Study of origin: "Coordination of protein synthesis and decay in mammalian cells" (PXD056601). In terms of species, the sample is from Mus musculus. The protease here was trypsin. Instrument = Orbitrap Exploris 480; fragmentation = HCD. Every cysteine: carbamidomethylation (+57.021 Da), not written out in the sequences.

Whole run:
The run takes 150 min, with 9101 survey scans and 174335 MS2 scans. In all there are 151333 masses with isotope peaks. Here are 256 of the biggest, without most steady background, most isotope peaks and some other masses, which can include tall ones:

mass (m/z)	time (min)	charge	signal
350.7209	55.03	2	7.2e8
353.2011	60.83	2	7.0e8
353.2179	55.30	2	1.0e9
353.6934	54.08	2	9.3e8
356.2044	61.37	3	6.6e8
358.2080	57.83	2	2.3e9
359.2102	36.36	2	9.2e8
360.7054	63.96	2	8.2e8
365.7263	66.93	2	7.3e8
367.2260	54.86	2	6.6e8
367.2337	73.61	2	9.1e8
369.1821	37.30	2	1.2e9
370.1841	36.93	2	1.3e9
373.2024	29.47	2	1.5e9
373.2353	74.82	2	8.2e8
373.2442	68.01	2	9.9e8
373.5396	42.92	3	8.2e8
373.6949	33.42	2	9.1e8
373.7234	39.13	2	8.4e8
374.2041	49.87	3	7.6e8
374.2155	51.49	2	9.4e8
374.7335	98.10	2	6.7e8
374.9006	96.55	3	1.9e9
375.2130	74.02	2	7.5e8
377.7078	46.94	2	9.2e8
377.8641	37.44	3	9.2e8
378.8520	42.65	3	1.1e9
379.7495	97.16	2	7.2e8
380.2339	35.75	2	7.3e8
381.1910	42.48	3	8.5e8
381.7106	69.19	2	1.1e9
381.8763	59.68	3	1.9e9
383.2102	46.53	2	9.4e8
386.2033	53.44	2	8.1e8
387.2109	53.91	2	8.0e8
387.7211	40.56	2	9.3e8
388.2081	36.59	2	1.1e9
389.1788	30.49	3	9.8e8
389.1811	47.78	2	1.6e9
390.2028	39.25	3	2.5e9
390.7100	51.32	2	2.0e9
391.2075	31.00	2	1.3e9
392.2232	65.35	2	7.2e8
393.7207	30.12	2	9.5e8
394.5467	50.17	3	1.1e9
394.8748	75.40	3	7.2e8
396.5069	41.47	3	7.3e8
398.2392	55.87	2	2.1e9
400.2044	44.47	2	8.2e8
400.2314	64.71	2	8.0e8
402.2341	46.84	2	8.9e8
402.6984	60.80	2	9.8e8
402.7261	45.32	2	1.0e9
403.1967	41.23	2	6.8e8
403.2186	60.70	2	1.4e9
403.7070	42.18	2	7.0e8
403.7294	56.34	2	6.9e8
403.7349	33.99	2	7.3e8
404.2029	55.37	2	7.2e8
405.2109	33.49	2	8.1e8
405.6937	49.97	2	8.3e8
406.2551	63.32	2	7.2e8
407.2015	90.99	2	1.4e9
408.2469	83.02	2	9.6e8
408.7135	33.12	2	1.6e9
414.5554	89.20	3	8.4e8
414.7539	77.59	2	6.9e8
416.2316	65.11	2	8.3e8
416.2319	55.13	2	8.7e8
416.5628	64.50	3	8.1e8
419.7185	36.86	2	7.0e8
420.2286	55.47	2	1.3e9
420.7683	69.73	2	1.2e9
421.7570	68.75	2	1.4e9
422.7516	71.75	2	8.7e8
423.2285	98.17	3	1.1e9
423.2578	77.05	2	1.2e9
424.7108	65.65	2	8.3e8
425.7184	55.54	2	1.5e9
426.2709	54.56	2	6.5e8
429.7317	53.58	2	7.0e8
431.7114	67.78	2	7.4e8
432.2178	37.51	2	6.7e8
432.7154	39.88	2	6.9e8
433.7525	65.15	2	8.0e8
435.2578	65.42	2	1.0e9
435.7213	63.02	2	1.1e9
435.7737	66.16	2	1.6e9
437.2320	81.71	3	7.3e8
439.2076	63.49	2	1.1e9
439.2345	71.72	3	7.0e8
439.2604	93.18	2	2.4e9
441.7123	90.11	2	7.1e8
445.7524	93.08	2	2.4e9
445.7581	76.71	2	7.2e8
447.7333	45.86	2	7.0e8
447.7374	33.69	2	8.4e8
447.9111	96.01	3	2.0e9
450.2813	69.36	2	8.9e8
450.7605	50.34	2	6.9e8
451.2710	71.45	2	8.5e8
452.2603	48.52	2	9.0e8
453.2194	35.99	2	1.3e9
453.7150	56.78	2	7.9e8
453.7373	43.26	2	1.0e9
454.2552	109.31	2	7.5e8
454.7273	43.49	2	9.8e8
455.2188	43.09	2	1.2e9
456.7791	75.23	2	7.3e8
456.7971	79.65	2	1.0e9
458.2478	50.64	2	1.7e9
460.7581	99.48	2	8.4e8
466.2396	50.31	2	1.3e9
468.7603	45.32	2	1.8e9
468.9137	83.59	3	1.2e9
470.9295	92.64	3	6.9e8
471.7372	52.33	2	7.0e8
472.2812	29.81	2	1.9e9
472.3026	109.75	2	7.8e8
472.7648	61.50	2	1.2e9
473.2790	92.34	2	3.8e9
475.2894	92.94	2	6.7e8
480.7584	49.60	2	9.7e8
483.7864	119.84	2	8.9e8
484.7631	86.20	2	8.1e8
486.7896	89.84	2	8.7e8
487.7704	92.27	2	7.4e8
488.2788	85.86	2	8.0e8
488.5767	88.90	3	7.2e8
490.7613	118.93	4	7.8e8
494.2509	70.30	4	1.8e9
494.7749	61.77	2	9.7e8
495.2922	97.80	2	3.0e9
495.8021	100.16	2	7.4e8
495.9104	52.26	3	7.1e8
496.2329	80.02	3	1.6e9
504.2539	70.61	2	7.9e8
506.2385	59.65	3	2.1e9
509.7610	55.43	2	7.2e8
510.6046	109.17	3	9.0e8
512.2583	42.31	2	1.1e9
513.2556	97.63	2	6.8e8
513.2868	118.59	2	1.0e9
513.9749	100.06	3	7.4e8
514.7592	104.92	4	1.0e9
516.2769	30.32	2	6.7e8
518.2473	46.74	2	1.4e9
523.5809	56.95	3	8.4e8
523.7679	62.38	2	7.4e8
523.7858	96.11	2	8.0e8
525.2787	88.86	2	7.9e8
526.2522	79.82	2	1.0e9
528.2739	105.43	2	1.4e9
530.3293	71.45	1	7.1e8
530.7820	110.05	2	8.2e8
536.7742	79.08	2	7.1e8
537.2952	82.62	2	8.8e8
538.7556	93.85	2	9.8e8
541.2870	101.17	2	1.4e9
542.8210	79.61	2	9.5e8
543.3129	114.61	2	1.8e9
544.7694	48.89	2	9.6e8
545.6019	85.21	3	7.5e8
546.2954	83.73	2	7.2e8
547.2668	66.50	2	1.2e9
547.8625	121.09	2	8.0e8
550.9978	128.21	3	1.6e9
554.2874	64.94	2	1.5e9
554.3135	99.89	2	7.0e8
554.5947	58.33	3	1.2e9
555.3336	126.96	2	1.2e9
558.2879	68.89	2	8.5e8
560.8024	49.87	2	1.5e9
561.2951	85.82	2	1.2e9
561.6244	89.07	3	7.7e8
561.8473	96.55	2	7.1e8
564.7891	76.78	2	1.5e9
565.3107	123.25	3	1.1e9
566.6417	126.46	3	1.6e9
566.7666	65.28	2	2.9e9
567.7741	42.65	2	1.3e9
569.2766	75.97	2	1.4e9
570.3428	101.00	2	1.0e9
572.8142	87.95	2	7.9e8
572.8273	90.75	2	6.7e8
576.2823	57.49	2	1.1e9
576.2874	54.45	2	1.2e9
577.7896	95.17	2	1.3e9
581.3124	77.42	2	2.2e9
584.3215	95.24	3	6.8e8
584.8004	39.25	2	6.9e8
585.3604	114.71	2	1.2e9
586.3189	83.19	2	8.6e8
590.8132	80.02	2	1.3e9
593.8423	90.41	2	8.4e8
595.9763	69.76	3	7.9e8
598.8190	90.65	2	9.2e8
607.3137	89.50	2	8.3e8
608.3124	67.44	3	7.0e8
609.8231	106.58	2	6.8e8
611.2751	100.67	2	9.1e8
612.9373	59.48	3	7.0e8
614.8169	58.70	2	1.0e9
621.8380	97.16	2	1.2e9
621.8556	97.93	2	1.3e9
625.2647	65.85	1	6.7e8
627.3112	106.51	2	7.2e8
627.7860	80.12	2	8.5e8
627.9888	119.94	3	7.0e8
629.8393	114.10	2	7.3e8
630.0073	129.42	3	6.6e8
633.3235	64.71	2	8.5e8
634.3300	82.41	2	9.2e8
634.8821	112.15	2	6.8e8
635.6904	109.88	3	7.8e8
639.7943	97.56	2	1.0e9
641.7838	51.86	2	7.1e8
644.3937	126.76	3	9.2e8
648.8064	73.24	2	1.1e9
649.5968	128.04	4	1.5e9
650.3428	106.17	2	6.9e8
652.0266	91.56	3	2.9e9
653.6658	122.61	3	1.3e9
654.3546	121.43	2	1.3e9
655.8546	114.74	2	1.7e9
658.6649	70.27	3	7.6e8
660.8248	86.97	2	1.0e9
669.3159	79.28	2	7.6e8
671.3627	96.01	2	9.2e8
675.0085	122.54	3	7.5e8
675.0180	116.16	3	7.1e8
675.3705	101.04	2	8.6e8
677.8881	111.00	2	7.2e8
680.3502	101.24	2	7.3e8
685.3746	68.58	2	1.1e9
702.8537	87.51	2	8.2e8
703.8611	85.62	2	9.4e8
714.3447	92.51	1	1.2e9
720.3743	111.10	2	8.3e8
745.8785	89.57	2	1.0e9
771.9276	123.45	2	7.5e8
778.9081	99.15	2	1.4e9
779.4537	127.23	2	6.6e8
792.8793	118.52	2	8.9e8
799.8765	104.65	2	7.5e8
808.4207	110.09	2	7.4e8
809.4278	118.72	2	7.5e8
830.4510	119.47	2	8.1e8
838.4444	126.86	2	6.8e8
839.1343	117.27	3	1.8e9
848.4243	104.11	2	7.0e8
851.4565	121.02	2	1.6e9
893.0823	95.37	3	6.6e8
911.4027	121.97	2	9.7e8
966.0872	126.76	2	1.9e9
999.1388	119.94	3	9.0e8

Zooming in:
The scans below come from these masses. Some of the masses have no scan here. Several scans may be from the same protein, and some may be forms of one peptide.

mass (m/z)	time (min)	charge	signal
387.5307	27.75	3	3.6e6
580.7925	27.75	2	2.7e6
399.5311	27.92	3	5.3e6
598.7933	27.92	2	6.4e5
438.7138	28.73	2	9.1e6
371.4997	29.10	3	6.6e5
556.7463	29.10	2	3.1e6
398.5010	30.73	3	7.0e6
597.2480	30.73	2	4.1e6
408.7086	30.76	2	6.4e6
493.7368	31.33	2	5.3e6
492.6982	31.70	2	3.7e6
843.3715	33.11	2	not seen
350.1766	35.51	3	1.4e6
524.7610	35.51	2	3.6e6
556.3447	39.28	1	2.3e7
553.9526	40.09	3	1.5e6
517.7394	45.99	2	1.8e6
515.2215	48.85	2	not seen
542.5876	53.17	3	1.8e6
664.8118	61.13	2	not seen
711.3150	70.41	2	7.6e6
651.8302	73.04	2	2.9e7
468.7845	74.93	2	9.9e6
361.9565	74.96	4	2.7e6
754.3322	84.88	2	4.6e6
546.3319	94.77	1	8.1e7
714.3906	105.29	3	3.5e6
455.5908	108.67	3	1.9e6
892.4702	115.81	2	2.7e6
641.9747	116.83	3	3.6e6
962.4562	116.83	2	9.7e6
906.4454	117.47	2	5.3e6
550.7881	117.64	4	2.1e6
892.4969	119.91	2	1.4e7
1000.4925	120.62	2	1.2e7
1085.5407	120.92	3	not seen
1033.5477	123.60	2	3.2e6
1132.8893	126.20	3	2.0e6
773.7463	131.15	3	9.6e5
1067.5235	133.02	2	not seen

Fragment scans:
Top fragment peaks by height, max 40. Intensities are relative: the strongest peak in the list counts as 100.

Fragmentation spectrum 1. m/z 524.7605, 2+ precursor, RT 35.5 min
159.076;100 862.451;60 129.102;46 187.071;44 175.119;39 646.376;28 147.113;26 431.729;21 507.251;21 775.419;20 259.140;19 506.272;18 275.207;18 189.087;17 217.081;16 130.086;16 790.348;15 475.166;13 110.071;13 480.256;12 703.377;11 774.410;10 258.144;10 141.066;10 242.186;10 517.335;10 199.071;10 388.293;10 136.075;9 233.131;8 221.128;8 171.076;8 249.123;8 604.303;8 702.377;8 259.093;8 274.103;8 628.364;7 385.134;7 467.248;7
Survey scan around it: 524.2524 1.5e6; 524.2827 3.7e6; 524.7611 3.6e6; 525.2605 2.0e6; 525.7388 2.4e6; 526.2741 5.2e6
Putative peptide: DASEEELKK, firm, 99%
Protein: DnaJ homolog subfamily C member 21 (Dnajc21, E9Q8D0)
Fragment annotation:
129.102,y1-H2O
130.086,y1-NH3
147.113,y1
159.076,a2
187.071,b2
189.087,SE-CO internal
199.071,SE-H2O internal
217.081,SE internal
242.186,LK internal
259.093,EE internal
274.103,b3
275.207,y2
385.134,b4-H2O
388.293,y3
431.729,y7^2+
467.248,y8^2+
475.166,SEEE internal
517.335,y4
628.364,y5-H2O
646.376,y5
775.419,y6
862.451,y7

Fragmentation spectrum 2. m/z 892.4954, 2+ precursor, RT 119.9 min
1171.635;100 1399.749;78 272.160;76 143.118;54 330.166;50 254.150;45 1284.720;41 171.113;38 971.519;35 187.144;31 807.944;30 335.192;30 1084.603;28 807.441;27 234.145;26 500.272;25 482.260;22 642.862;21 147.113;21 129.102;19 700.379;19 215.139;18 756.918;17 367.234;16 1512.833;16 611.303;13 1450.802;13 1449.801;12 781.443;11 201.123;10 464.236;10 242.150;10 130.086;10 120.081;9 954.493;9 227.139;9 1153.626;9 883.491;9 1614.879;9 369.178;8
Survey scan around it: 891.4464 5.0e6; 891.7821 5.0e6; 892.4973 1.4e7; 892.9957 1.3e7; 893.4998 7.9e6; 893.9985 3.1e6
Putative peptide: SALLDSIQN[-17.0265]LQVALTSK, speculative, 20%; SALLDSIQ[-17.0265]NLQVALTSK, speculative, 10%; SALLDSIQNLQ[-17.0265]VALTSK, speculative, 10%; something unlisted, tentative, 60%
Protein: Collagen alpha-3(VI) chain (Col6a3, E9PWQ3), if the peptide is right
Fragment annotation, taking the likeliest candidate:
129.102,y1-H2O
130.086,y1-NH3
143.118,VA-CO internal
147.113,y1
171.113,VA internal
187.144,LT-CO internal
201.123,SI internal
215.139,LT internal
234.145,y2
242.150,IQ internal
254.150,b3-H2O
272.160,b3
335.192,y3
367.234,b4-H2O
482.260,b5-H2O
500.272,b5
642.862,y12^2+
700.379,b7
756.918,y14^2+
883.491,p-H2O^2+
1084.603,y10
1284.720,y12
1399.749,y13
1449.801,b14
1450.802,b14 M+1
1512.833,y14

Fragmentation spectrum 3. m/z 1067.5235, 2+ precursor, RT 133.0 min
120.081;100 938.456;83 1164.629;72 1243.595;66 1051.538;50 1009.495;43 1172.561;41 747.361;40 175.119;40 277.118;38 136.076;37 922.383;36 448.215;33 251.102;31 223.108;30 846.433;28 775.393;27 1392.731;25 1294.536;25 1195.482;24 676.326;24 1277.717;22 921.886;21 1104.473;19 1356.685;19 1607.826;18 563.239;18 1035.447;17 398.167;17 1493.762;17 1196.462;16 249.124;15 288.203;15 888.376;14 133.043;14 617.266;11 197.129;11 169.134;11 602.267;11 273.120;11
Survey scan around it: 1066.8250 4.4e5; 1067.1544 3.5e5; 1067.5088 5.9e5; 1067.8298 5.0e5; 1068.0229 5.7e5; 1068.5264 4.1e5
Putative peptide: SYFENTDILIYVIDSADR, firm, 99%
Protein: ADP-ribosylation factor-like protein 3 (Arl3, Q9WUL7)
Fragment annotation:
120.081,F immonium
136.076,Y immonium
175.119,y1
223.108,a2
249.124,FE-CO internal
251.102,b2
273.120,y2-NH3
277.118,FE internal
398.167,b3
448.215,y4
563.239,y5
676.326,y6
775.393,y7
938.456,y8
1051.538,y9
1164.629,y10
1277.717,y11
1392.731,y12
1493.762,y13
1607.826,y14

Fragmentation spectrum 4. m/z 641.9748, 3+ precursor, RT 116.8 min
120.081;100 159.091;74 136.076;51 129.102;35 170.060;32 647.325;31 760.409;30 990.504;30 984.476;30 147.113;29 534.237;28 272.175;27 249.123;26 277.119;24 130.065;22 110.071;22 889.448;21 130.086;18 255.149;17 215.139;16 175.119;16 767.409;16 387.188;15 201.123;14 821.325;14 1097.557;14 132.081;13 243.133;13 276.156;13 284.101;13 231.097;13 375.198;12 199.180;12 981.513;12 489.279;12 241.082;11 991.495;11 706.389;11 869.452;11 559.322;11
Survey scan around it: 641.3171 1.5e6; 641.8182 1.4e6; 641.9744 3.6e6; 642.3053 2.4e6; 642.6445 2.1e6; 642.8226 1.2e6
Putative peptide: FEETGQELTELLEEEK, firm, 99%
Protein: ADP-ribosylation factor-like protein 3 (Arl3, Q9WUL7)
Fragment annotation:
120.081,F immonium
129.102,y1-H2O
130.086,y1-NH3
147.113,y1
215.139,LT internal
231.097,ET internal
243.133,EL internal
249.123,a2
276.156,y2
277.119,b2
387.188,y3-H2O
534.237,y4
647.325,y5
760.409,y6
821.325,b7
889.448,y7
990.504,y8
Likely also present: WLDYFALGGNK, 2+, precursor 642.33. Ions: y4 375.198, y6 559.322, y7 706.389, y8 869.452, y9 984.476, y10 1097.557

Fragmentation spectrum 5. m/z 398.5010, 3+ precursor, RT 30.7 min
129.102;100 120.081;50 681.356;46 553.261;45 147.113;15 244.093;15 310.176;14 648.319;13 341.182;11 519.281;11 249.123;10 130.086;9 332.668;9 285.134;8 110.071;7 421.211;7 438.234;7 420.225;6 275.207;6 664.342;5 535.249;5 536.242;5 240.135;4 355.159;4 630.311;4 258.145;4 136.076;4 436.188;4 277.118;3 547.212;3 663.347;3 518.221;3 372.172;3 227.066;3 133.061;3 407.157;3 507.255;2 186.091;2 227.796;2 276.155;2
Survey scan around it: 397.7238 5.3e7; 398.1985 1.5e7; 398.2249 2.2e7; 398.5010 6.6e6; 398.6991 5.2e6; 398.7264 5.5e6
Putative peptide: FHSQEECEK, firm, 99%
Protein: Collagen alpha-3(VI) chain (Col6a3, E9PWQ3)
Fragment annotation:
110.071,H immonium
120.081,F immonium
129.102,y1-H2O
130.086,y1-NH3
147.113,y1
258.145,y2-H2O
276.155,y2
285.134,b2
436.188,y3
547.212,y4-H2O

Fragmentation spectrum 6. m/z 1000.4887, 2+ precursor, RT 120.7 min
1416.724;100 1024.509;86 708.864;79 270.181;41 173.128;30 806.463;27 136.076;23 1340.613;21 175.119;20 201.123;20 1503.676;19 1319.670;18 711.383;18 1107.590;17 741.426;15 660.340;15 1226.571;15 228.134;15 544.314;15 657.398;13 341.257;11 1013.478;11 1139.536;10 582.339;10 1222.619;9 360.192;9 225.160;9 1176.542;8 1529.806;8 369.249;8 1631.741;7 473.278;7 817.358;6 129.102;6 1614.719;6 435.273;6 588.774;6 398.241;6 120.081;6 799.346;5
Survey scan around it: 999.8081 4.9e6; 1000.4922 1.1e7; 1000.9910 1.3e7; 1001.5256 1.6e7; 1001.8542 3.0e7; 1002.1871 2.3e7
Putative peptide: VGLVQYNSDPTDEFFLR, firm, 99%
Protein: Collagen alpha-3(VI) chain (Col6a3, E9PWQ3)
Fragment annotation:
120.081,F immonium
129.102,a2
136.076,Y immonium
175.119,y1
270.181,b3
341.257,a4
369.249,b4
398.241,GLVQ internal
435.273,y3
582.339,y4
711.383,y5
1024.509,y8
1139.536,y9
1226.571,y10
1340.613,y11
1503.676,y12
1614.719,y13-NH3
1631.741,y13

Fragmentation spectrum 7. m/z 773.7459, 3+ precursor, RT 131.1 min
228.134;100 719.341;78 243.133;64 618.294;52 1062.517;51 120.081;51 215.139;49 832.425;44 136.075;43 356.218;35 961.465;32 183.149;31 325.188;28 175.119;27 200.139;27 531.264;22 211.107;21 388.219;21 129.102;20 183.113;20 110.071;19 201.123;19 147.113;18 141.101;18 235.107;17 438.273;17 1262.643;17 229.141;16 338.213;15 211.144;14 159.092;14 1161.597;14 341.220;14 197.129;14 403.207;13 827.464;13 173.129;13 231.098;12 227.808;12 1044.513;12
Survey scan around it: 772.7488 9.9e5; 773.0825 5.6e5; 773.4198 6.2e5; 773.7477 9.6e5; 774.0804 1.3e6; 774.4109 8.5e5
Putative peptide: ELLLGPSIAYTVTELTSQNNR, firm, 99%
Protein: Conserved oligomeric Golgi complex subunit 3 (Cog3, Q8CI04)
Fragment annotation:
136.075,Y immonium
173.129,SI-CO internal
175.119,y1
183.113,SI-H2O internal
201.123,SI internal
215.139,a2
231.098,TE internal
235.107,AY internal
243.133,b2
356.218,b3
403.207,y3
531.264,y4
618.294,y5
719.341,y6
832.425,y7
961.465,y8
1044.513,y9-H2O
1062.517,y9
1161.597,y10
1262.643,y11

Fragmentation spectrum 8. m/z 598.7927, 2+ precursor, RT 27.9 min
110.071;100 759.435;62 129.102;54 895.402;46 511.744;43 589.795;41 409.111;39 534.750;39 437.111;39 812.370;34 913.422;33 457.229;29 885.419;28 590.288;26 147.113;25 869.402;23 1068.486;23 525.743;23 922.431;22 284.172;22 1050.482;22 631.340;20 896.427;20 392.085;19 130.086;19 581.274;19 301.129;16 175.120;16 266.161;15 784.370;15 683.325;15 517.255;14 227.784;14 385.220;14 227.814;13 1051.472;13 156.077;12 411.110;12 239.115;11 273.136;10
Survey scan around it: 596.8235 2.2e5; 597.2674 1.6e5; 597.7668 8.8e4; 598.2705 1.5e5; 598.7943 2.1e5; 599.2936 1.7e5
Putative peptide: YHRPEETHK, firm, 99%
Protein: Cell division cycle and apoptosis regulator protein 1 (Ccar1, Q8CH18)
Fragment annotation:
110.071,H immonium
129.102,y1-H2O
130.086,y1-NH3
147.113,y1
239.115,TH internal
266.161,y2-H2O
273.136,a2
284.172,y2
301.129,b2
385.220,y3
457.229,b3
517.255,y8^2+
525.743,b8^2+
589.795,p-H2O^2+
590.288,p-NH3^2+
683.325,b5
784.370,a6
812.370,b6
885.419,a7
895.402,b7-H2O
913.422,b7
1050.482,b8

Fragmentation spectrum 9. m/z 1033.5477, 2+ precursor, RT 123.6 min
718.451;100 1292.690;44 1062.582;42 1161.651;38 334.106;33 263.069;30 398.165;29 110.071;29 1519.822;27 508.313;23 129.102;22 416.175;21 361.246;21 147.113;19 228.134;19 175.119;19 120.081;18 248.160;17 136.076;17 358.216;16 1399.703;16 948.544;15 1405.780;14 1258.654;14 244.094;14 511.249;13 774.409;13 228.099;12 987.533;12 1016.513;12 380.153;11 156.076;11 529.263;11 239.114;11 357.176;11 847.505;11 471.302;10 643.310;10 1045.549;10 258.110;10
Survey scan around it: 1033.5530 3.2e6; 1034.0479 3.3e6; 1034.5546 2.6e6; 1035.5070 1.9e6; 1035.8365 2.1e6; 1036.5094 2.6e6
Putative peptide: ASSSTINLMVNTEPLFLTK, firm, 99%
Protein: Collagen alpha-3(VI) chain (Col6a3, E9PWQ3)
Fragment annotation:
120.081,F immonium
129.102,y1-H2O
147.113,y1
228.099,b3-H2O
228.134,IN internal
248.160,y2
361.246,y3
416.175,b5-H2O
508.313,y4
529.263,b6-H2O
643.310,b7-H2O
718.451,y6
774.409,b8
948.544,y8
1045.549,y9-NH3
1062.582,y9
1161.651,y10
1292.690,y11
1405.780,y12
1519.822,y13

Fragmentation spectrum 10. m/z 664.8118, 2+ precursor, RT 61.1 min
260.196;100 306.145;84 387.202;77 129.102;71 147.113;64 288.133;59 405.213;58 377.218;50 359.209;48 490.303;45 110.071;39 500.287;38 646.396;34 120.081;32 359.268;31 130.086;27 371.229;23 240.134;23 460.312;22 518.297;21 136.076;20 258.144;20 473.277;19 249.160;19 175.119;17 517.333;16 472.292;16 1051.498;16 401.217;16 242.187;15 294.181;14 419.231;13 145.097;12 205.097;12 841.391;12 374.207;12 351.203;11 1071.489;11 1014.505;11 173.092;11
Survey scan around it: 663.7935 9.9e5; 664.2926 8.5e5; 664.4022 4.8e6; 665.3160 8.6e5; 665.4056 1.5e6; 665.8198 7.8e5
Putative peptide: GSITEYTATEEK, good, 90%
Protein: BCL2/adenovirus E1B 19 kDa protein-interacting protein 2 (Bnip2, O54940)
Fragment annotation:
129.102,y1-H2O
130.086,y1-NH3
136.076,Y immonium
147.113,y1
240.134,b3-H2O
258.144,b3
841.391,y7
1071.489,y9

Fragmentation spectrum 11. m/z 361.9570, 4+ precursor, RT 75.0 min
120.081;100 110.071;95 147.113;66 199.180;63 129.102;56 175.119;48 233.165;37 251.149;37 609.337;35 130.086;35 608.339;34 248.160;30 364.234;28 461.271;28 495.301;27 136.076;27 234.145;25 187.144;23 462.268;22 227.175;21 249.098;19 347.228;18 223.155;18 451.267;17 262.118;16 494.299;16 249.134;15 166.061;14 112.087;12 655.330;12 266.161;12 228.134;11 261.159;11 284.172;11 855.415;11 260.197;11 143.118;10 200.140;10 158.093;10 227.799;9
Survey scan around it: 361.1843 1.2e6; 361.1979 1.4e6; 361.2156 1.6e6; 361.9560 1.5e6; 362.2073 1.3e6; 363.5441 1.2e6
Putative peptide: ILHLLAESFHHK, firm, 99%
Protein: tRNA (34-2'-O)-methyltransferase regulator WDR6 (Wdr6, Q99ME2)
Fragment annotation:
110.071,H immonium
120.081,F immonium
129.102,y1-H2O
130.086,y1-NH3
147.113,y1
199.180,a2
223.155,LH-CO internal
227.175,b2
251.149,LH internal
266.161,y2-H2O
284.172,y2
364.234,b3
655.330,y5
855.415,y7

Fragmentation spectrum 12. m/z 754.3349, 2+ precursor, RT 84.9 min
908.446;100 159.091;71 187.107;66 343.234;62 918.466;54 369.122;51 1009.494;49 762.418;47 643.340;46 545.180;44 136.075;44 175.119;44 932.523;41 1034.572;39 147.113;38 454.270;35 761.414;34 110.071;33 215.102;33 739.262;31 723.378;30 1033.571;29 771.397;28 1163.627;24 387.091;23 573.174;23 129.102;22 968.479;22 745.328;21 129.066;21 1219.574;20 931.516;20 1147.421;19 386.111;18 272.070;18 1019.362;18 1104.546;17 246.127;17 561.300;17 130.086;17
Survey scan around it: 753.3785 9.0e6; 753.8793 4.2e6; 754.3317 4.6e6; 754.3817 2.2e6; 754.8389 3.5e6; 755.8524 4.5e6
Putative peptide: QCDWFQGDQPVK, firm, 99%
Protein: Collagen alpha-3(VI) chain (Col6a3, E9PWQ3)
Fragment annotation:
129.102,y1-H2O
130.086,y1-NH3
147.113,y1
159.091,W immonium
272.070,b2-NH3
343.234,y3
386.111,b3-H2O
454.270,y4-NH3
573.174,b4-NH3
643.340,y6
745.328,p-H2O^2+
771.397,y7
918.466,y8
1019.362,b8-H2O
1104.546,y9
1147.421,b9-H2O
1219.574,y10

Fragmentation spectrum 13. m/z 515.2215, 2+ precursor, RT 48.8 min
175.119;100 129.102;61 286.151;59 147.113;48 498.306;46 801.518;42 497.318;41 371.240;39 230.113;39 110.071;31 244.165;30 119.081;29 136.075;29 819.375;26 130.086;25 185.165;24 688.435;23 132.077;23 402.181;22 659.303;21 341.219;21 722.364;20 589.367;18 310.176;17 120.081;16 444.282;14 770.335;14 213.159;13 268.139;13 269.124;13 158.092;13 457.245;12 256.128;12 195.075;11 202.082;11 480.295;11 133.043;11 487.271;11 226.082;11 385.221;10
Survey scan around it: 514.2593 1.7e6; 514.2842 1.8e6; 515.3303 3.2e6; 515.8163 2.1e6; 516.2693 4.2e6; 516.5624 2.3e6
Putative peptide: CM[+15.9949]DVYTPK, good, 90%
Protein: Casein kinase II subunit beta (Csnk2b, P67871)
Fragment annotation:
129.102,y1-H2O
130.086,y1-NH3
133.043,a1
136.075,Y immonium
147.113,y1
244.165,y2
722.364,y6

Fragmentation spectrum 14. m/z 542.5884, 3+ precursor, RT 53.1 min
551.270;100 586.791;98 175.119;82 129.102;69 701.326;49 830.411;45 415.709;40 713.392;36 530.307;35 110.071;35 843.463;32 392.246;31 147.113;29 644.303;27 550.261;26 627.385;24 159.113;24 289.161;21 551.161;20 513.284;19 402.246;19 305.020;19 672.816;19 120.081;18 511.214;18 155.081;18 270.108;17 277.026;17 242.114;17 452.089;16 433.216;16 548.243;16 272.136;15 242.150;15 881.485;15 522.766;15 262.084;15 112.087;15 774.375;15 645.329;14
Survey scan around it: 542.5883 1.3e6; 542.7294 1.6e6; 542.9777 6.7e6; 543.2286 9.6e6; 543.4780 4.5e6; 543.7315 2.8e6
Putative peptide: DGIPGSPGDPGKDGGSGR, good, 90%
Protein: Collagen alpha-3(VI) chain (Col6a3, E9PWQ3)
Fragment annotation:
112.087,R-NH3 immonium
175.119,y1
415.709,y9^2+
433.216,y5
548.243,y6
550.261,y12^2+
830.411,y9

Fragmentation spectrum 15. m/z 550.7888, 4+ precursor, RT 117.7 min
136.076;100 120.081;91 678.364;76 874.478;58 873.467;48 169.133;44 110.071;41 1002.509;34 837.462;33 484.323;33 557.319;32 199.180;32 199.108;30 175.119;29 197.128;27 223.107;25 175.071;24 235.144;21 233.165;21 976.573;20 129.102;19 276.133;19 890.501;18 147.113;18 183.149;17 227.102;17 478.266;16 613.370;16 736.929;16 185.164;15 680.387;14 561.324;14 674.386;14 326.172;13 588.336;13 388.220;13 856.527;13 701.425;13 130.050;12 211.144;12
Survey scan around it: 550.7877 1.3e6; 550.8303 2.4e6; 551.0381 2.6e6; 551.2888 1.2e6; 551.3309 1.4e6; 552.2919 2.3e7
Putative peptide: DSSYFQLFVHGGHLQPVLR, good, 90%
Protein: tRNA (34-2'-O)-methyltransferase regulator WDR6 (Wdr6, Q99ME2)
Fragment annotation:
110.071,H immonium
120.081,F immonium
136.076,Y immonium
169.133,PV-CO internal
175.071,a2
175.119,y1
197.128,PV internal
276.133,FQ internal
484.323,y4
557.319,y10^2+
680.387,y12^2+
736.929,y13^2+
976.573,y9

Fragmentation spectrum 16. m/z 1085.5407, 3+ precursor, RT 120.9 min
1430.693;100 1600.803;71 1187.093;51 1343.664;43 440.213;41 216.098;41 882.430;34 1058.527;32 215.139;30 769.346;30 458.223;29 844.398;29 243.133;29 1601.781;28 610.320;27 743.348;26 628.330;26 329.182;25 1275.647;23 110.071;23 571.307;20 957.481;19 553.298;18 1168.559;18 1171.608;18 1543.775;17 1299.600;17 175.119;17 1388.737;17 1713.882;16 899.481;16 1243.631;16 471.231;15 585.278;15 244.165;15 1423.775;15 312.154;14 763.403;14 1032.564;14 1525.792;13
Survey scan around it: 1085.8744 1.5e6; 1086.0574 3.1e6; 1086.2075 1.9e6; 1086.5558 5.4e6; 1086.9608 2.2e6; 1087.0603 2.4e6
Putative peptide: SGTIGSHELPGAFEAAGFHLNEHLYSMIIR, tentative, 60%; something unlisted, tentative, 40%
Protein: Calpain small subunit 1 (Capns1, O88456), if the peptide is right
Fragment annotation:
110.071,H immonium
175.119,y1
329.182,GTIG internal
763.403,y12^2+
769.346,b8
882.430,b9
1032.564,y8
1187.093,y21^2+
1243.631,y22^2+
1275.647,y10
1388.737,y11
1525.792,y12
Likely also present: EISQLGISGDITLTSANHAMI, 2+, precursor 1086.05. Ions: b2 243.133, b4 458.223, b5 571.307, y5 585.278, b6 628.330, y7 743.348, y8 844.398, y9 957.481, y10 1058.527, y11 1171.608, y13 1343.664, y14 1430.693, y15 1543.775, y16 1600.803, y17 1713.882

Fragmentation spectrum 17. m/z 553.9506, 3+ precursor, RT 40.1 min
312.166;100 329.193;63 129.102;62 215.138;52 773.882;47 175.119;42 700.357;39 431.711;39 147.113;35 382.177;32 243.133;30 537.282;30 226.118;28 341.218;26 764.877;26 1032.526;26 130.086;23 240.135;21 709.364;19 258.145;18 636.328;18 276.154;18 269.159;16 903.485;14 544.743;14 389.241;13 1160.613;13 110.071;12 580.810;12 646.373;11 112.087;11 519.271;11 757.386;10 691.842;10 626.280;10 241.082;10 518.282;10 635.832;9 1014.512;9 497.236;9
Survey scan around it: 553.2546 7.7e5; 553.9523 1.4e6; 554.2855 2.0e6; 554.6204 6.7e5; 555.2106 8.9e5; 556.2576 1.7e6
Putative peptide: IEEQKEEQKELEK, firm, 99%
Protein: Cell division cycle and apoptosis regulator protein 1 (Ccar1, Q8CH18)
Fragment annotation:
129.102,y1-H2O
130.086,y1-NH3
147.113,y1
215.138,a2
243.133,b2
258.145,y2-H2O
276.154,y2
389.241,y3
518.282,y4
580.810,y9^2+
635.832,y10-H2O^2+
636.328,y10-NH3^2+
646.373,y5
700.357,y11-H2O^2+
709.364,y11^2+
757.386,b6
764.877,y12-H2O^2+
773.882,y12^2+
903.485,y7
1014.512,y8-H2O
1032.526,y8
1160.613,y9

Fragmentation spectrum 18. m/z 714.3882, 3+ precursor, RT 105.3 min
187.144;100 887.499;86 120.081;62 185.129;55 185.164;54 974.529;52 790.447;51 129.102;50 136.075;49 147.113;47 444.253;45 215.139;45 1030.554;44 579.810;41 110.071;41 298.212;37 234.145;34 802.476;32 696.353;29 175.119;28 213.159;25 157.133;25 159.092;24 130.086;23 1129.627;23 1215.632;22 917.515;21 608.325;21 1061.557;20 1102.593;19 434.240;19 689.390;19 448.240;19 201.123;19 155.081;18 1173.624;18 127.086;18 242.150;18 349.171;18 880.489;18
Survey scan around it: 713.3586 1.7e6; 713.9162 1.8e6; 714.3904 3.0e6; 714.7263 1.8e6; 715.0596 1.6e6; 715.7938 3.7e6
Putative peptide: EIKNELLQAQSPPELYLR, good, 90%
Protein: BAG family molecular chaperone regulator 5 (Bag5, Q8CI32)
Fragment annotation:
136.075,Y immonium
175.119,y1
215.139,a2
434.240,y3-NH3
444.253,y7^2+
790.447,y6
887.499,y7
974.529,y8
1102.593,y9
1173.624,y10

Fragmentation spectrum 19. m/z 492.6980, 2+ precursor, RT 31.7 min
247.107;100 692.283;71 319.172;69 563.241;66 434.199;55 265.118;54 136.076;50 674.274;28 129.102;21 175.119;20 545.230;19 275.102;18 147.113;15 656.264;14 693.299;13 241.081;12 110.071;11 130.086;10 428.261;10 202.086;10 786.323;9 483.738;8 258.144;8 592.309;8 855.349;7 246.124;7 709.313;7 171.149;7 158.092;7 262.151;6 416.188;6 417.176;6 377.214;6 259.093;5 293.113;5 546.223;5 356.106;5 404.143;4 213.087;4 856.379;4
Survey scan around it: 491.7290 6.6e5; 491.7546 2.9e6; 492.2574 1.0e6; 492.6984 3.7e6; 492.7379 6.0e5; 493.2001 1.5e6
Putative peptide: EYEEDGSR, firm, 99%
Protein: Beta-centractin (Actr1b, Q8R5C5)
Fragment annotation:
136.076,Y immonium
158.092,y1-NH3
175.119,y1
241.081,EE-H2O internal
259.093,EE internal
262.151,y2
265.118,a2
275.102,b2-H2O
293.113,b2
319.172,y3
404.143,b3-H2O
416.188,y4-H2O
417.176,y4-NH3
434.199,y4
545.230,y5-H2O
563.241,y5
674.274,y6-H2O
692.283,y6
855.349,y7

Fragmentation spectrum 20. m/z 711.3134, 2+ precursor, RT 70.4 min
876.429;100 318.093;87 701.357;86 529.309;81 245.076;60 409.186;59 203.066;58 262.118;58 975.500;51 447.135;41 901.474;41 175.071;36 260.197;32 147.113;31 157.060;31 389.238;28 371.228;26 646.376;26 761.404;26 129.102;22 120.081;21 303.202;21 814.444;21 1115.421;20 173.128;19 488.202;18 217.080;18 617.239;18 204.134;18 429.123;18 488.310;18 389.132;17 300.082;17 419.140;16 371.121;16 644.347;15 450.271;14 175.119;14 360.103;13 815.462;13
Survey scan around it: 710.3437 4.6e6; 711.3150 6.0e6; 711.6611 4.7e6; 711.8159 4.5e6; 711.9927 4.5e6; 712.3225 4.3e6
Putative peptide: SDDEVDDSAVELK, firm, 99%
Protein: Collagen alpha-3(VI) chain (Col6a3, E9PWQ3)
Fragment annotation:
129.102,y1-H2O
147.113,y1
175.071,a2
203.066,b2
217.080,DE-CO internal
245.076,DE internal
260.197,y2
300.082,b3-H2O
318.093,b3
360.103,DDE internal
371.228,y3-H2O
389.132,DDSA internal
389.238,y3
419.140,a4
429.123,b4-H2O
447.135,b4
488.310,y4
646.376,y6
761.404,y7
876.429,y8
975.500,y9
Likely also present: SSSGSEHSTEGSVSLGDGPLSR, 3+, precursor 711.66. Ions: y1 175.119, y5 529.309, y7 701.357, y8 814.444, y9 901.474

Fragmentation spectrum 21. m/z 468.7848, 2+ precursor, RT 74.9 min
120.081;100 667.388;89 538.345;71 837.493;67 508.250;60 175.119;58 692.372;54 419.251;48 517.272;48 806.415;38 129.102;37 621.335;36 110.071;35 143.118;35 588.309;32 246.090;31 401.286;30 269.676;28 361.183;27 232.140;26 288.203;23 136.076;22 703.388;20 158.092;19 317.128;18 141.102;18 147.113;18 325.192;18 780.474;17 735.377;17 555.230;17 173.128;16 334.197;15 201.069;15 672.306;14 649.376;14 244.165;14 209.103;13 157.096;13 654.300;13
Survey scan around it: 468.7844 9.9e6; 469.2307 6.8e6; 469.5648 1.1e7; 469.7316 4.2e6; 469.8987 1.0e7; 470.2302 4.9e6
Putative peptide: VGIEHLLR, firm, 99%
Protein: Collagen alpha-3(VI) chain (Col6a3, E9PWQ3)
Fragment annotation:
110.071,H immonium
129.102,a2
157.096,b2
158.092,y1-NH3
175.119,y1
269.676,y4^2+
288.203,y2
334.197,y5^2+
401.286,y3
419.251,y7^2+
538.345,y4
667.388,y5
780.474,y6
837.493,y7

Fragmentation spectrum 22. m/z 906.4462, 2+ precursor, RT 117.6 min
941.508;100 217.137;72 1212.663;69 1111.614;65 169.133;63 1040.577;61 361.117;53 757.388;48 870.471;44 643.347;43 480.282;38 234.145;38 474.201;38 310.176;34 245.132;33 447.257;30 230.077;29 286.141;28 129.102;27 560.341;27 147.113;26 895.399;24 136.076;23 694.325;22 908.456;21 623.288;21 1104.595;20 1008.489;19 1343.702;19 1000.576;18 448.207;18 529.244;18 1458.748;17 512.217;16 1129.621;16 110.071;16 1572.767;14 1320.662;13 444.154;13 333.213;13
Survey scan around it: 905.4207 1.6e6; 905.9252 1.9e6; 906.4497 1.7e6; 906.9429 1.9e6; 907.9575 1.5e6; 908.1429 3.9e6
Putative peptide: AGHQSAAASNLSGLSLQEA, tentative, 60%; something unlisted, tentative, 40%
Protein: Mitochondrial import inner membrane translocase subunit TIM16 (Pam16, Q9CQV1), if the peptide is right
Fragment annotation:
110.071,H immonium
448.207,b10^2+
623.288,b7
694.325,b8
895.399,b10
1008.489,b11

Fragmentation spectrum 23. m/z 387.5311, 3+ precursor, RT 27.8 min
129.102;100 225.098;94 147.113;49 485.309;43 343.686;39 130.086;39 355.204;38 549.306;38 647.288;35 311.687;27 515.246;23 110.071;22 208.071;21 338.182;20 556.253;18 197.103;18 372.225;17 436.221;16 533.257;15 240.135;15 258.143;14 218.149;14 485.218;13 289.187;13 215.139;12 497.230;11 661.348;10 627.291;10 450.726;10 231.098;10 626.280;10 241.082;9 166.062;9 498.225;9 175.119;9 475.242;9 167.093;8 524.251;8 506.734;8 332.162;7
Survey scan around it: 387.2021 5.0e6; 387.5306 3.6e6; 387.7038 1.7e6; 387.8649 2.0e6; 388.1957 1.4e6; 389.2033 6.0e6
Compared with scan 17, this peptide measures about 499.26 Da lighter. Shared peaks include scan 17's y1. Shifted by that mass, divided by the ion's charge: scan 17's y8 to 533.257 (y4 here), y9 to 661.348 (y5 here), y12^2+ to 524.251 (y8^2+ here).
Putative peptide: IEEQKEEQK, firm, 99%
Protein: Cell division cycle and apoptosis regulator protein 1 (Ccar1, Q8CH18)
Fragment annotation:
129.102,y1-H2O
130.086,y1-NH3
147.113,y1
215.139,a2
258.143,y2-NH3
450.726,y7-H2O^2+
515.246,y4-H2O
524.251,y8^2+
533.257,y4
661.348,y5
Likely also present: SHIM[+15.9949]AAK, 2+, precursor 387.20. Ions: y2 218.149, b2 225.098, y3 289.187, b3 338.182, y4 436.221, b4 485.218, y5 549.306, b5 556.253, b6 627.291

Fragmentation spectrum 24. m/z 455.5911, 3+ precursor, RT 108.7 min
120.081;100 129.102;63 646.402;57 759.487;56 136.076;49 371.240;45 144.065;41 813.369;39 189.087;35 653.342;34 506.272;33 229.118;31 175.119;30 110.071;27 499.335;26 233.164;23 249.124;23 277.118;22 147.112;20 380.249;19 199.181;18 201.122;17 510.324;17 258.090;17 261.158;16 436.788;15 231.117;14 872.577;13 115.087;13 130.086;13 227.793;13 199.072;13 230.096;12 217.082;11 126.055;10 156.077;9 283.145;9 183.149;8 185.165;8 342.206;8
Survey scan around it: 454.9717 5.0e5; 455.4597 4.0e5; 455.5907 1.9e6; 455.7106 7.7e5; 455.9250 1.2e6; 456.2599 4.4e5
Putative peptide: DTEFILFKPVR, firm, 99%
Protein: Conserved oligomeric Golgi complex subunit 3 (Cog3, Q8CI04)
Fragment annotation:
120.081,F immonium
175.119,y1
189.087,a2
199.072,b2-H2O
217.082,b2
233.164,FI-CO internal
249.124,EF-CO internal
261.158,FI internal
277.118,EF internal
371.240,y3
380.249,y6^2+
436.788,y7^2+
499.335,y4
510.324,y8^2+
646.402,y5
759.487,y6
872.577,y7

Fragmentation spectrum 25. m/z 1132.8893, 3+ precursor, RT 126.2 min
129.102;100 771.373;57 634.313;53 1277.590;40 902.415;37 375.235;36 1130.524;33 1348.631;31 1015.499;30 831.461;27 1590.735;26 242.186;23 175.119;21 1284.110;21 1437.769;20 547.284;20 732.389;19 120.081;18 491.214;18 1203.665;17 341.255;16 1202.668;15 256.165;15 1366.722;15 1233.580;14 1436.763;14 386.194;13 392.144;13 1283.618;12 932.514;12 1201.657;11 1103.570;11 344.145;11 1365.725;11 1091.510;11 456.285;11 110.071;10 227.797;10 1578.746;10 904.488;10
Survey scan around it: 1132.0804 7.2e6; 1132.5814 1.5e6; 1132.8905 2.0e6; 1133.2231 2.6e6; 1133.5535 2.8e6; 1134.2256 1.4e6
Putative peptide: IKVDEFVTGNLSFDQINQAFDLMHSGDSIR, firm, 98%
Protein: Alcohol dehydrogenase class-3 (Adh5, P28474)
Fragment annotation:
110.071,H immonium
120.081,F immonium
175.119,y1
242.186,b2
341.255,b3
344.145,VDE internal
375.235,y3
386.194,y7^2+
392.144,DEF internal
456.285,b4
491.214,VDEF internal
547.284,y5
634.313,y6
732.389,b6
771.373,y7
831.461,b7
902.415,y8
932.514,b8
1015.499,y9
1103.570,b10
1130.524,y10
1277.590,y11
1348.631,y12
1590.735,y14

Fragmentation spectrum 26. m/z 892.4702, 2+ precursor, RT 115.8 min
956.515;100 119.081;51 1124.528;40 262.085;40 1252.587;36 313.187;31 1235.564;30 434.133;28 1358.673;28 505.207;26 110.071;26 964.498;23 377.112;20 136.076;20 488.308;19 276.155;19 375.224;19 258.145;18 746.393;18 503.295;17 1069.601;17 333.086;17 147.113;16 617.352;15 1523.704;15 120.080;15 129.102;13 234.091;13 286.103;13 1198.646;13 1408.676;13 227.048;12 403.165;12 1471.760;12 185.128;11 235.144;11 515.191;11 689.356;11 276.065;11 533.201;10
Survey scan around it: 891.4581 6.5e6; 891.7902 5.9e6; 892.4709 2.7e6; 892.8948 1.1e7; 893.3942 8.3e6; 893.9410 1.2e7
Putative peptide: ALQICELPGLADQVTR, firm, 99%
Protein: Mitochondrial antiviral-signaling protein (Mavs, Q8VCF0)
Fragment annotation:
185.128,b2
313.187,b3
403.165,ICE internal
503.295,y4
689.356,y6
956.515,y9
964.498,b9-H2O
1069.601,y10
1198.646,y11
1358.673,y12
1471.760,y13
Likely also present: TCDGVQCAFEELVEK, 2+, precursor 892.89. Ions: y1 147.113, b2 262.085, y2 276.155, y3 375.224, b3 377.112, b4 434.133, y4 488.308, b5 533.201, y5 617.352, y6 746.393, y9 1124.528, y10 1252.587, y12 1408.676, y13 1523.704

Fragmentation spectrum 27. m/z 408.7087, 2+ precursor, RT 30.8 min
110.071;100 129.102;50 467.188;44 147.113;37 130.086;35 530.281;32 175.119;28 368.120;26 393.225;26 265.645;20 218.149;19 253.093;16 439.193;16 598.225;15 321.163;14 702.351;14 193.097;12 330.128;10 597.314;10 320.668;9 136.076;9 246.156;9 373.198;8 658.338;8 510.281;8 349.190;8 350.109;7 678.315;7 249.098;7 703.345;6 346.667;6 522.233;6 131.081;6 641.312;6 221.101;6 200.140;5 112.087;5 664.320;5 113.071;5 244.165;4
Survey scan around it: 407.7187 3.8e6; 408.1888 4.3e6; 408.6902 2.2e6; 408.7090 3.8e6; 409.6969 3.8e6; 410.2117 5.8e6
Putative peptide: ASQHFAR, firm, 99%
Protein: Collagen alpha-3(VI) chain (Col6a3, E9PWQ3)
Fragment annotation:
110.071,H immonium
112.087,R-NH3 immonium
131.081,a2
175.119,y1
246.156,y2
265.645,y4^2+
321.163,y5-NH3^2+
393.225,y3
530.281,y4
641.312,y5-NH3
658.338,y5
Likely also present: HDDVMAK, 2+, precursor 408.19. Ions: y1 147.113, y2 218.149, b2 253.093, y3 349.190, b3 368.120, b4 467.188, b5 598.225, y6 678.315

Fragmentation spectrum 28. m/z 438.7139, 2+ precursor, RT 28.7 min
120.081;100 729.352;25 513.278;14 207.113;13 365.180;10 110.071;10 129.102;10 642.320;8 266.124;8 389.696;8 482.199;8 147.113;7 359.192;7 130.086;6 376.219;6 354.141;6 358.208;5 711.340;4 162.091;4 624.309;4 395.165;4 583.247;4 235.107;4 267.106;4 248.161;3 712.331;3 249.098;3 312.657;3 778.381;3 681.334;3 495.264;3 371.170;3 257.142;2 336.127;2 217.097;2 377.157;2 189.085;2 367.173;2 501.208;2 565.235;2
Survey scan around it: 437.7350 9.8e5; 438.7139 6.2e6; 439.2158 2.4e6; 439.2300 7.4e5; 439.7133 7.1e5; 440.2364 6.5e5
Putative peptide: FSEHQTK, firm, 99%
Protein: Collagen alpha-3(VI) chain (Col6a3, E9PWQ3)
Fragment annotation:
110.071,H immonium
120.081,F immonium
129.102,y1-H2O
130.086,y1-NH3
147.113,y1
207.113,a2
217.097,b2-H2O
235.107,b2
248.161,y2
249.098,EH-H2O internal
257.142,y4^2+
266.124,HQ internal
267.106,EH internal
312.657,y5-H2O^2+
336.127,SEH-H2O internal
354.141,SEH internal
358.208,y3-H2O
359.192,y3-NH3
365.180,y6^2+
367.173,HQT internal
376.219,y3
377.157,EHQ-H2O internal
395.165,EHQ internal
482.199,SEHQ internal
495.264,y4-H2O
501.208,b4
513.278,y4
624.309,y5-H2O
642.320,y5
711.340,y6-H2O
712.331,y6-NH3
729.352,y6

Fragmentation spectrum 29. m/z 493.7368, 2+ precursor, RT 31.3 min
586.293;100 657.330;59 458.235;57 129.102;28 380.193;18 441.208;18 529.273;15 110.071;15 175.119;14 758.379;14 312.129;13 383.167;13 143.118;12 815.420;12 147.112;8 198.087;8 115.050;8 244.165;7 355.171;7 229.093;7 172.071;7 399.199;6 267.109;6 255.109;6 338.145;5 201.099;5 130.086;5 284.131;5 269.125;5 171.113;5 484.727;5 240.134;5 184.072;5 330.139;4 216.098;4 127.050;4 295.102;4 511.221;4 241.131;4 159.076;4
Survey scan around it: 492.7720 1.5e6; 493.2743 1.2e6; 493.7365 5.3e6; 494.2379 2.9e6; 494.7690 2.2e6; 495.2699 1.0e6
Putative peptide: GGGGTAGAPGER, firm, 99%
Protein: Collagen alpha-3(VI) chain (Col6a3, E9PWQ3)
Fragment annotation:
115.050,b2
159.076,GT internal
172.071,b3
175.119,y1
198.087,GGT-H2O internal
201.099,a4
216.098,GGT internal
229.093,b4
312.129,b5-H2O
330.139,b5
383.167,b6-H2O
399.199,y9-H2O^2+
441.208,y4-NH3
458.235,y4
484.727,p-H2O^2+
511.221,b8-H2O
529.273,y5
586.293,y6
657.330,y7
758.379,y8

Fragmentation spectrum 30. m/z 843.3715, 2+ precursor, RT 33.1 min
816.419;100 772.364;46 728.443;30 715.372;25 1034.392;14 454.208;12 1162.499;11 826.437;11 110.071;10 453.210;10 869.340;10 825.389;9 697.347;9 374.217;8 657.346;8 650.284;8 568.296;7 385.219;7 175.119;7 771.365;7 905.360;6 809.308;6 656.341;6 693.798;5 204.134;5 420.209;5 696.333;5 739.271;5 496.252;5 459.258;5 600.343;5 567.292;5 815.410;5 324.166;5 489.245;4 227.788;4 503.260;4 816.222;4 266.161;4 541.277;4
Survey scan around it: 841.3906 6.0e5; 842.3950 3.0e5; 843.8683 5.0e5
Putative peptide: ADLSHKEEGDDDQAR, firm, 99%
Protein: WD repeat and HMG-box DNA-binding protein 1 (Wdhd1, P59328)
Fragment annotation:
110.071,H immonium
175.119,y1
374.217,y3
489.245,y4
650.284,y11^2+
693.798,y12^2+
905.360,y8
1034.392,y9
1162.499,y10

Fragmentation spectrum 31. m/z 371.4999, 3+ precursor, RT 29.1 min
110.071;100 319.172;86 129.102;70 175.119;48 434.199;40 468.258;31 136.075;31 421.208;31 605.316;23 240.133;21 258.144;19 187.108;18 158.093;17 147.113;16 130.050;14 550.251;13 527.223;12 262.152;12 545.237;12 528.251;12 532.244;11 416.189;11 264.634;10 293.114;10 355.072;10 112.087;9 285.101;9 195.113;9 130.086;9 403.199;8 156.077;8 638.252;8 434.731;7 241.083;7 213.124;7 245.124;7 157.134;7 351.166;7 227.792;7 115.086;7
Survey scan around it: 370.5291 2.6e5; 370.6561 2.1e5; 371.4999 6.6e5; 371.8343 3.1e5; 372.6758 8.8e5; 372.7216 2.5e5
Compared with scan 19, the neutral mass is about 128.10 Da heavier. Shared peaks include that scan's y1, y2, y3 and y4. Moved by the same mass: scan 19's b2 to 421.208 (b3 here).
Putative peptide: KEYEEDGSR, firm, 99%
Protein: Beta-centractin (Actr1b, Q8R5C5)
Fragment annotation:
112.087,R-NH3 immonium
136.075,Y immonium
158.093,y1-NH3
175.119,y1
240.133,b2-H2O
245.124,y2-NH3
258.144,b2
262.152,y2
293.114,EY internal
319.172,y3
403.199,b3-H2O
416.189,y4-H2O
421.208,b3
434.199,y4
532.244,b4-H2O
550.251,b4

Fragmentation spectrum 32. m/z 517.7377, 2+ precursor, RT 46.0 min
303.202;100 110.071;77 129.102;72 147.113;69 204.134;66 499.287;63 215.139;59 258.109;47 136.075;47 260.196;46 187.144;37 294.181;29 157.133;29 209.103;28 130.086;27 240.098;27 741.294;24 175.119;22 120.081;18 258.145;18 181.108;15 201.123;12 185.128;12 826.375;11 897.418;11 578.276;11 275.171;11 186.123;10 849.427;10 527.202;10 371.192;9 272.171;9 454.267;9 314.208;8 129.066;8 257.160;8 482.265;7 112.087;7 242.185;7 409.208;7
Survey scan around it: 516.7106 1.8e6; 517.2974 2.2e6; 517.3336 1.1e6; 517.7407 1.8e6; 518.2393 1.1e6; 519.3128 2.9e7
Putative peptide: HAGTCVDFK, firm, 99%
Protein: a variant or close relative of Collagen alpha-3(VI) chain (Col6a3, E9PWQ3)
Fragment annotation:
110.071,H immonium
120.081,F immonium
129.102,y1-H2O
130.086,y1-NH3
147.113,y1
181.108,a2
209.103,b2
294.181,y2
409.208,y3
527.202,b5
741.294,b7
826.375,y7
897.418,y8

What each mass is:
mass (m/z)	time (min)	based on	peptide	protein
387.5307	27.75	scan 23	IEEQKEEQK	Ccar1
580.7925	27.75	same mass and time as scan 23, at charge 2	IEEQKEEQK	Ccar1
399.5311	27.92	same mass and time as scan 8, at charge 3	YHRPEETHK	Ccar1
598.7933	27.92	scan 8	YHRPEETHK	Ccar1
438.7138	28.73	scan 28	FSEHQTK	Col6a3
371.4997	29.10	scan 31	KEYEEDGSR	Actr1b
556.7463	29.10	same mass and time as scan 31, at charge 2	KEYEEDGSR	Actr1b
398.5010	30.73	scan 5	FHSQEECEK	Col6a3
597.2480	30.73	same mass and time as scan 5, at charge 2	FHSQEECEK	Col6a3
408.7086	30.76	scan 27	ASQHFAR	Col6a3
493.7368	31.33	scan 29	GGGGTAGAPGER	Col6a3
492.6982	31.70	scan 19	EYEEDGSR	Actr1b
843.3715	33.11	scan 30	ADLSHKEEGDDDQAR	Wdhd1
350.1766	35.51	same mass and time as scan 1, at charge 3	DASEEELKK	Dnajc21
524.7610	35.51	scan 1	DASEEELKK	Dnajc21
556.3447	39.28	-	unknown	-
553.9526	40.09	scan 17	IEEQKEEQKELEK	Ccar1
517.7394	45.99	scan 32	HAGTCVDFK	a variant or close relative of Col6a3
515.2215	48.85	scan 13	CM[+15.9949]DVYTPK	Csnk2b
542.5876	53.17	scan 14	DGIPGSPGDPGKDGGSGR	Col6a3
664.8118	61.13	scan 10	GSITEYTATEEK	Bnip2
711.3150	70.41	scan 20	SDDEVDDSAVELK	Col6a3
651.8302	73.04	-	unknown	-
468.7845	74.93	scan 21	VGIEHLLR	Col6a3
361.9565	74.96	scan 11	ILHLLAESFHHK	Wdr6
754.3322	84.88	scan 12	QCDWFQGDQPVK	Col6a3
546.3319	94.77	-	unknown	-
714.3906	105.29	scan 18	EIKNELLQAQSPPELYLR	Bag5
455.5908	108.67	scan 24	DTEFILFKPVR	Cog3
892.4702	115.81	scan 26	ALQICELPGLADQVTR	Mavs
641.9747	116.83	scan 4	FEETGQELTELLEEEK	Arl3
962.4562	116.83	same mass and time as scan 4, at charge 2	FEETGQELTELLEEEK	Arl3
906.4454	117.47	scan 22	AGHQSAAASNLSGLSLQEA (uncertain)	Pam16, if the peptide is right
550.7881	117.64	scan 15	DSSYFQLFVHGGHLQPVLR	Wdr6
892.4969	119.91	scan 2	SALLDSIQN[-17.0265]LQVALTSK (only a guess)	Col6a3, if the peptide is right
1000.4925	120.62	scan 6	VGLVQYNSDPTDEFFLR	Col6a3
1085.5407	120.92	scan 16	SGTIGSHELPGAFEAAGFHLNEHLYSMIIR (uncertain)	Capns1, if the peptide is right
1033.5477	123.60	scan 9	ASSSTINLMVNTEPLFLTK	Col6a3
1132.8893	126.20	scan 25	IKVDEFVTGNLSFDQINQAFDLMHSGDSIR	Adh5
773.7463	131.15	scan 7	ELLLGPSIAYTVTELTSQNNR	Cog3
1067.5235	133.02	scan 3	SYFENTDILIYVIDSADR	Arl3

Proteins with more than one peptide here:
- Scans 3 and 4: 2 peptides of ADP-ribosylation factor-like protein 3 (Arl3, Q9WUL7). These scans cover residues 80-97 and 100-115 of its 182 residues.
- Scans 5, 6, 9, 12, 14, 20, 21, 27, 28, 29 and 32: 11 peptides of Collagen alpha-3(VI) chain (Col6a3, E9PWQ3) or of its close relatives. Scan 2 may belong here too.
- Scans 7 and 24: 2 peptides of Conserved oligomeric Golgi complex subunit 3 (Cog3, Q8CI04). These scans cover residues 332-352 and 768-778 of its 820 residues.
- Scans 8, 17 and 23: 3 peptides of Cell division cycle and apoptosis regulator protein 1 (Ccar1, Q8CH18). These scans cover residues 547-555 and 669-681 of its 1146 residues.
- Scans 11 and 15: 2 peptides of tRNA (34-2'-O)-methyltransferase regulator WDR6 (Wdr6, Q99ME2). These scans cover residues 588-606 and 903-914 of its 1125 residues.
- Scans 19 and 31: 2 peptides of Beta-centractin (Actr1b, Q8R5C5). These scans cover residues 361-369 of its 376 residues.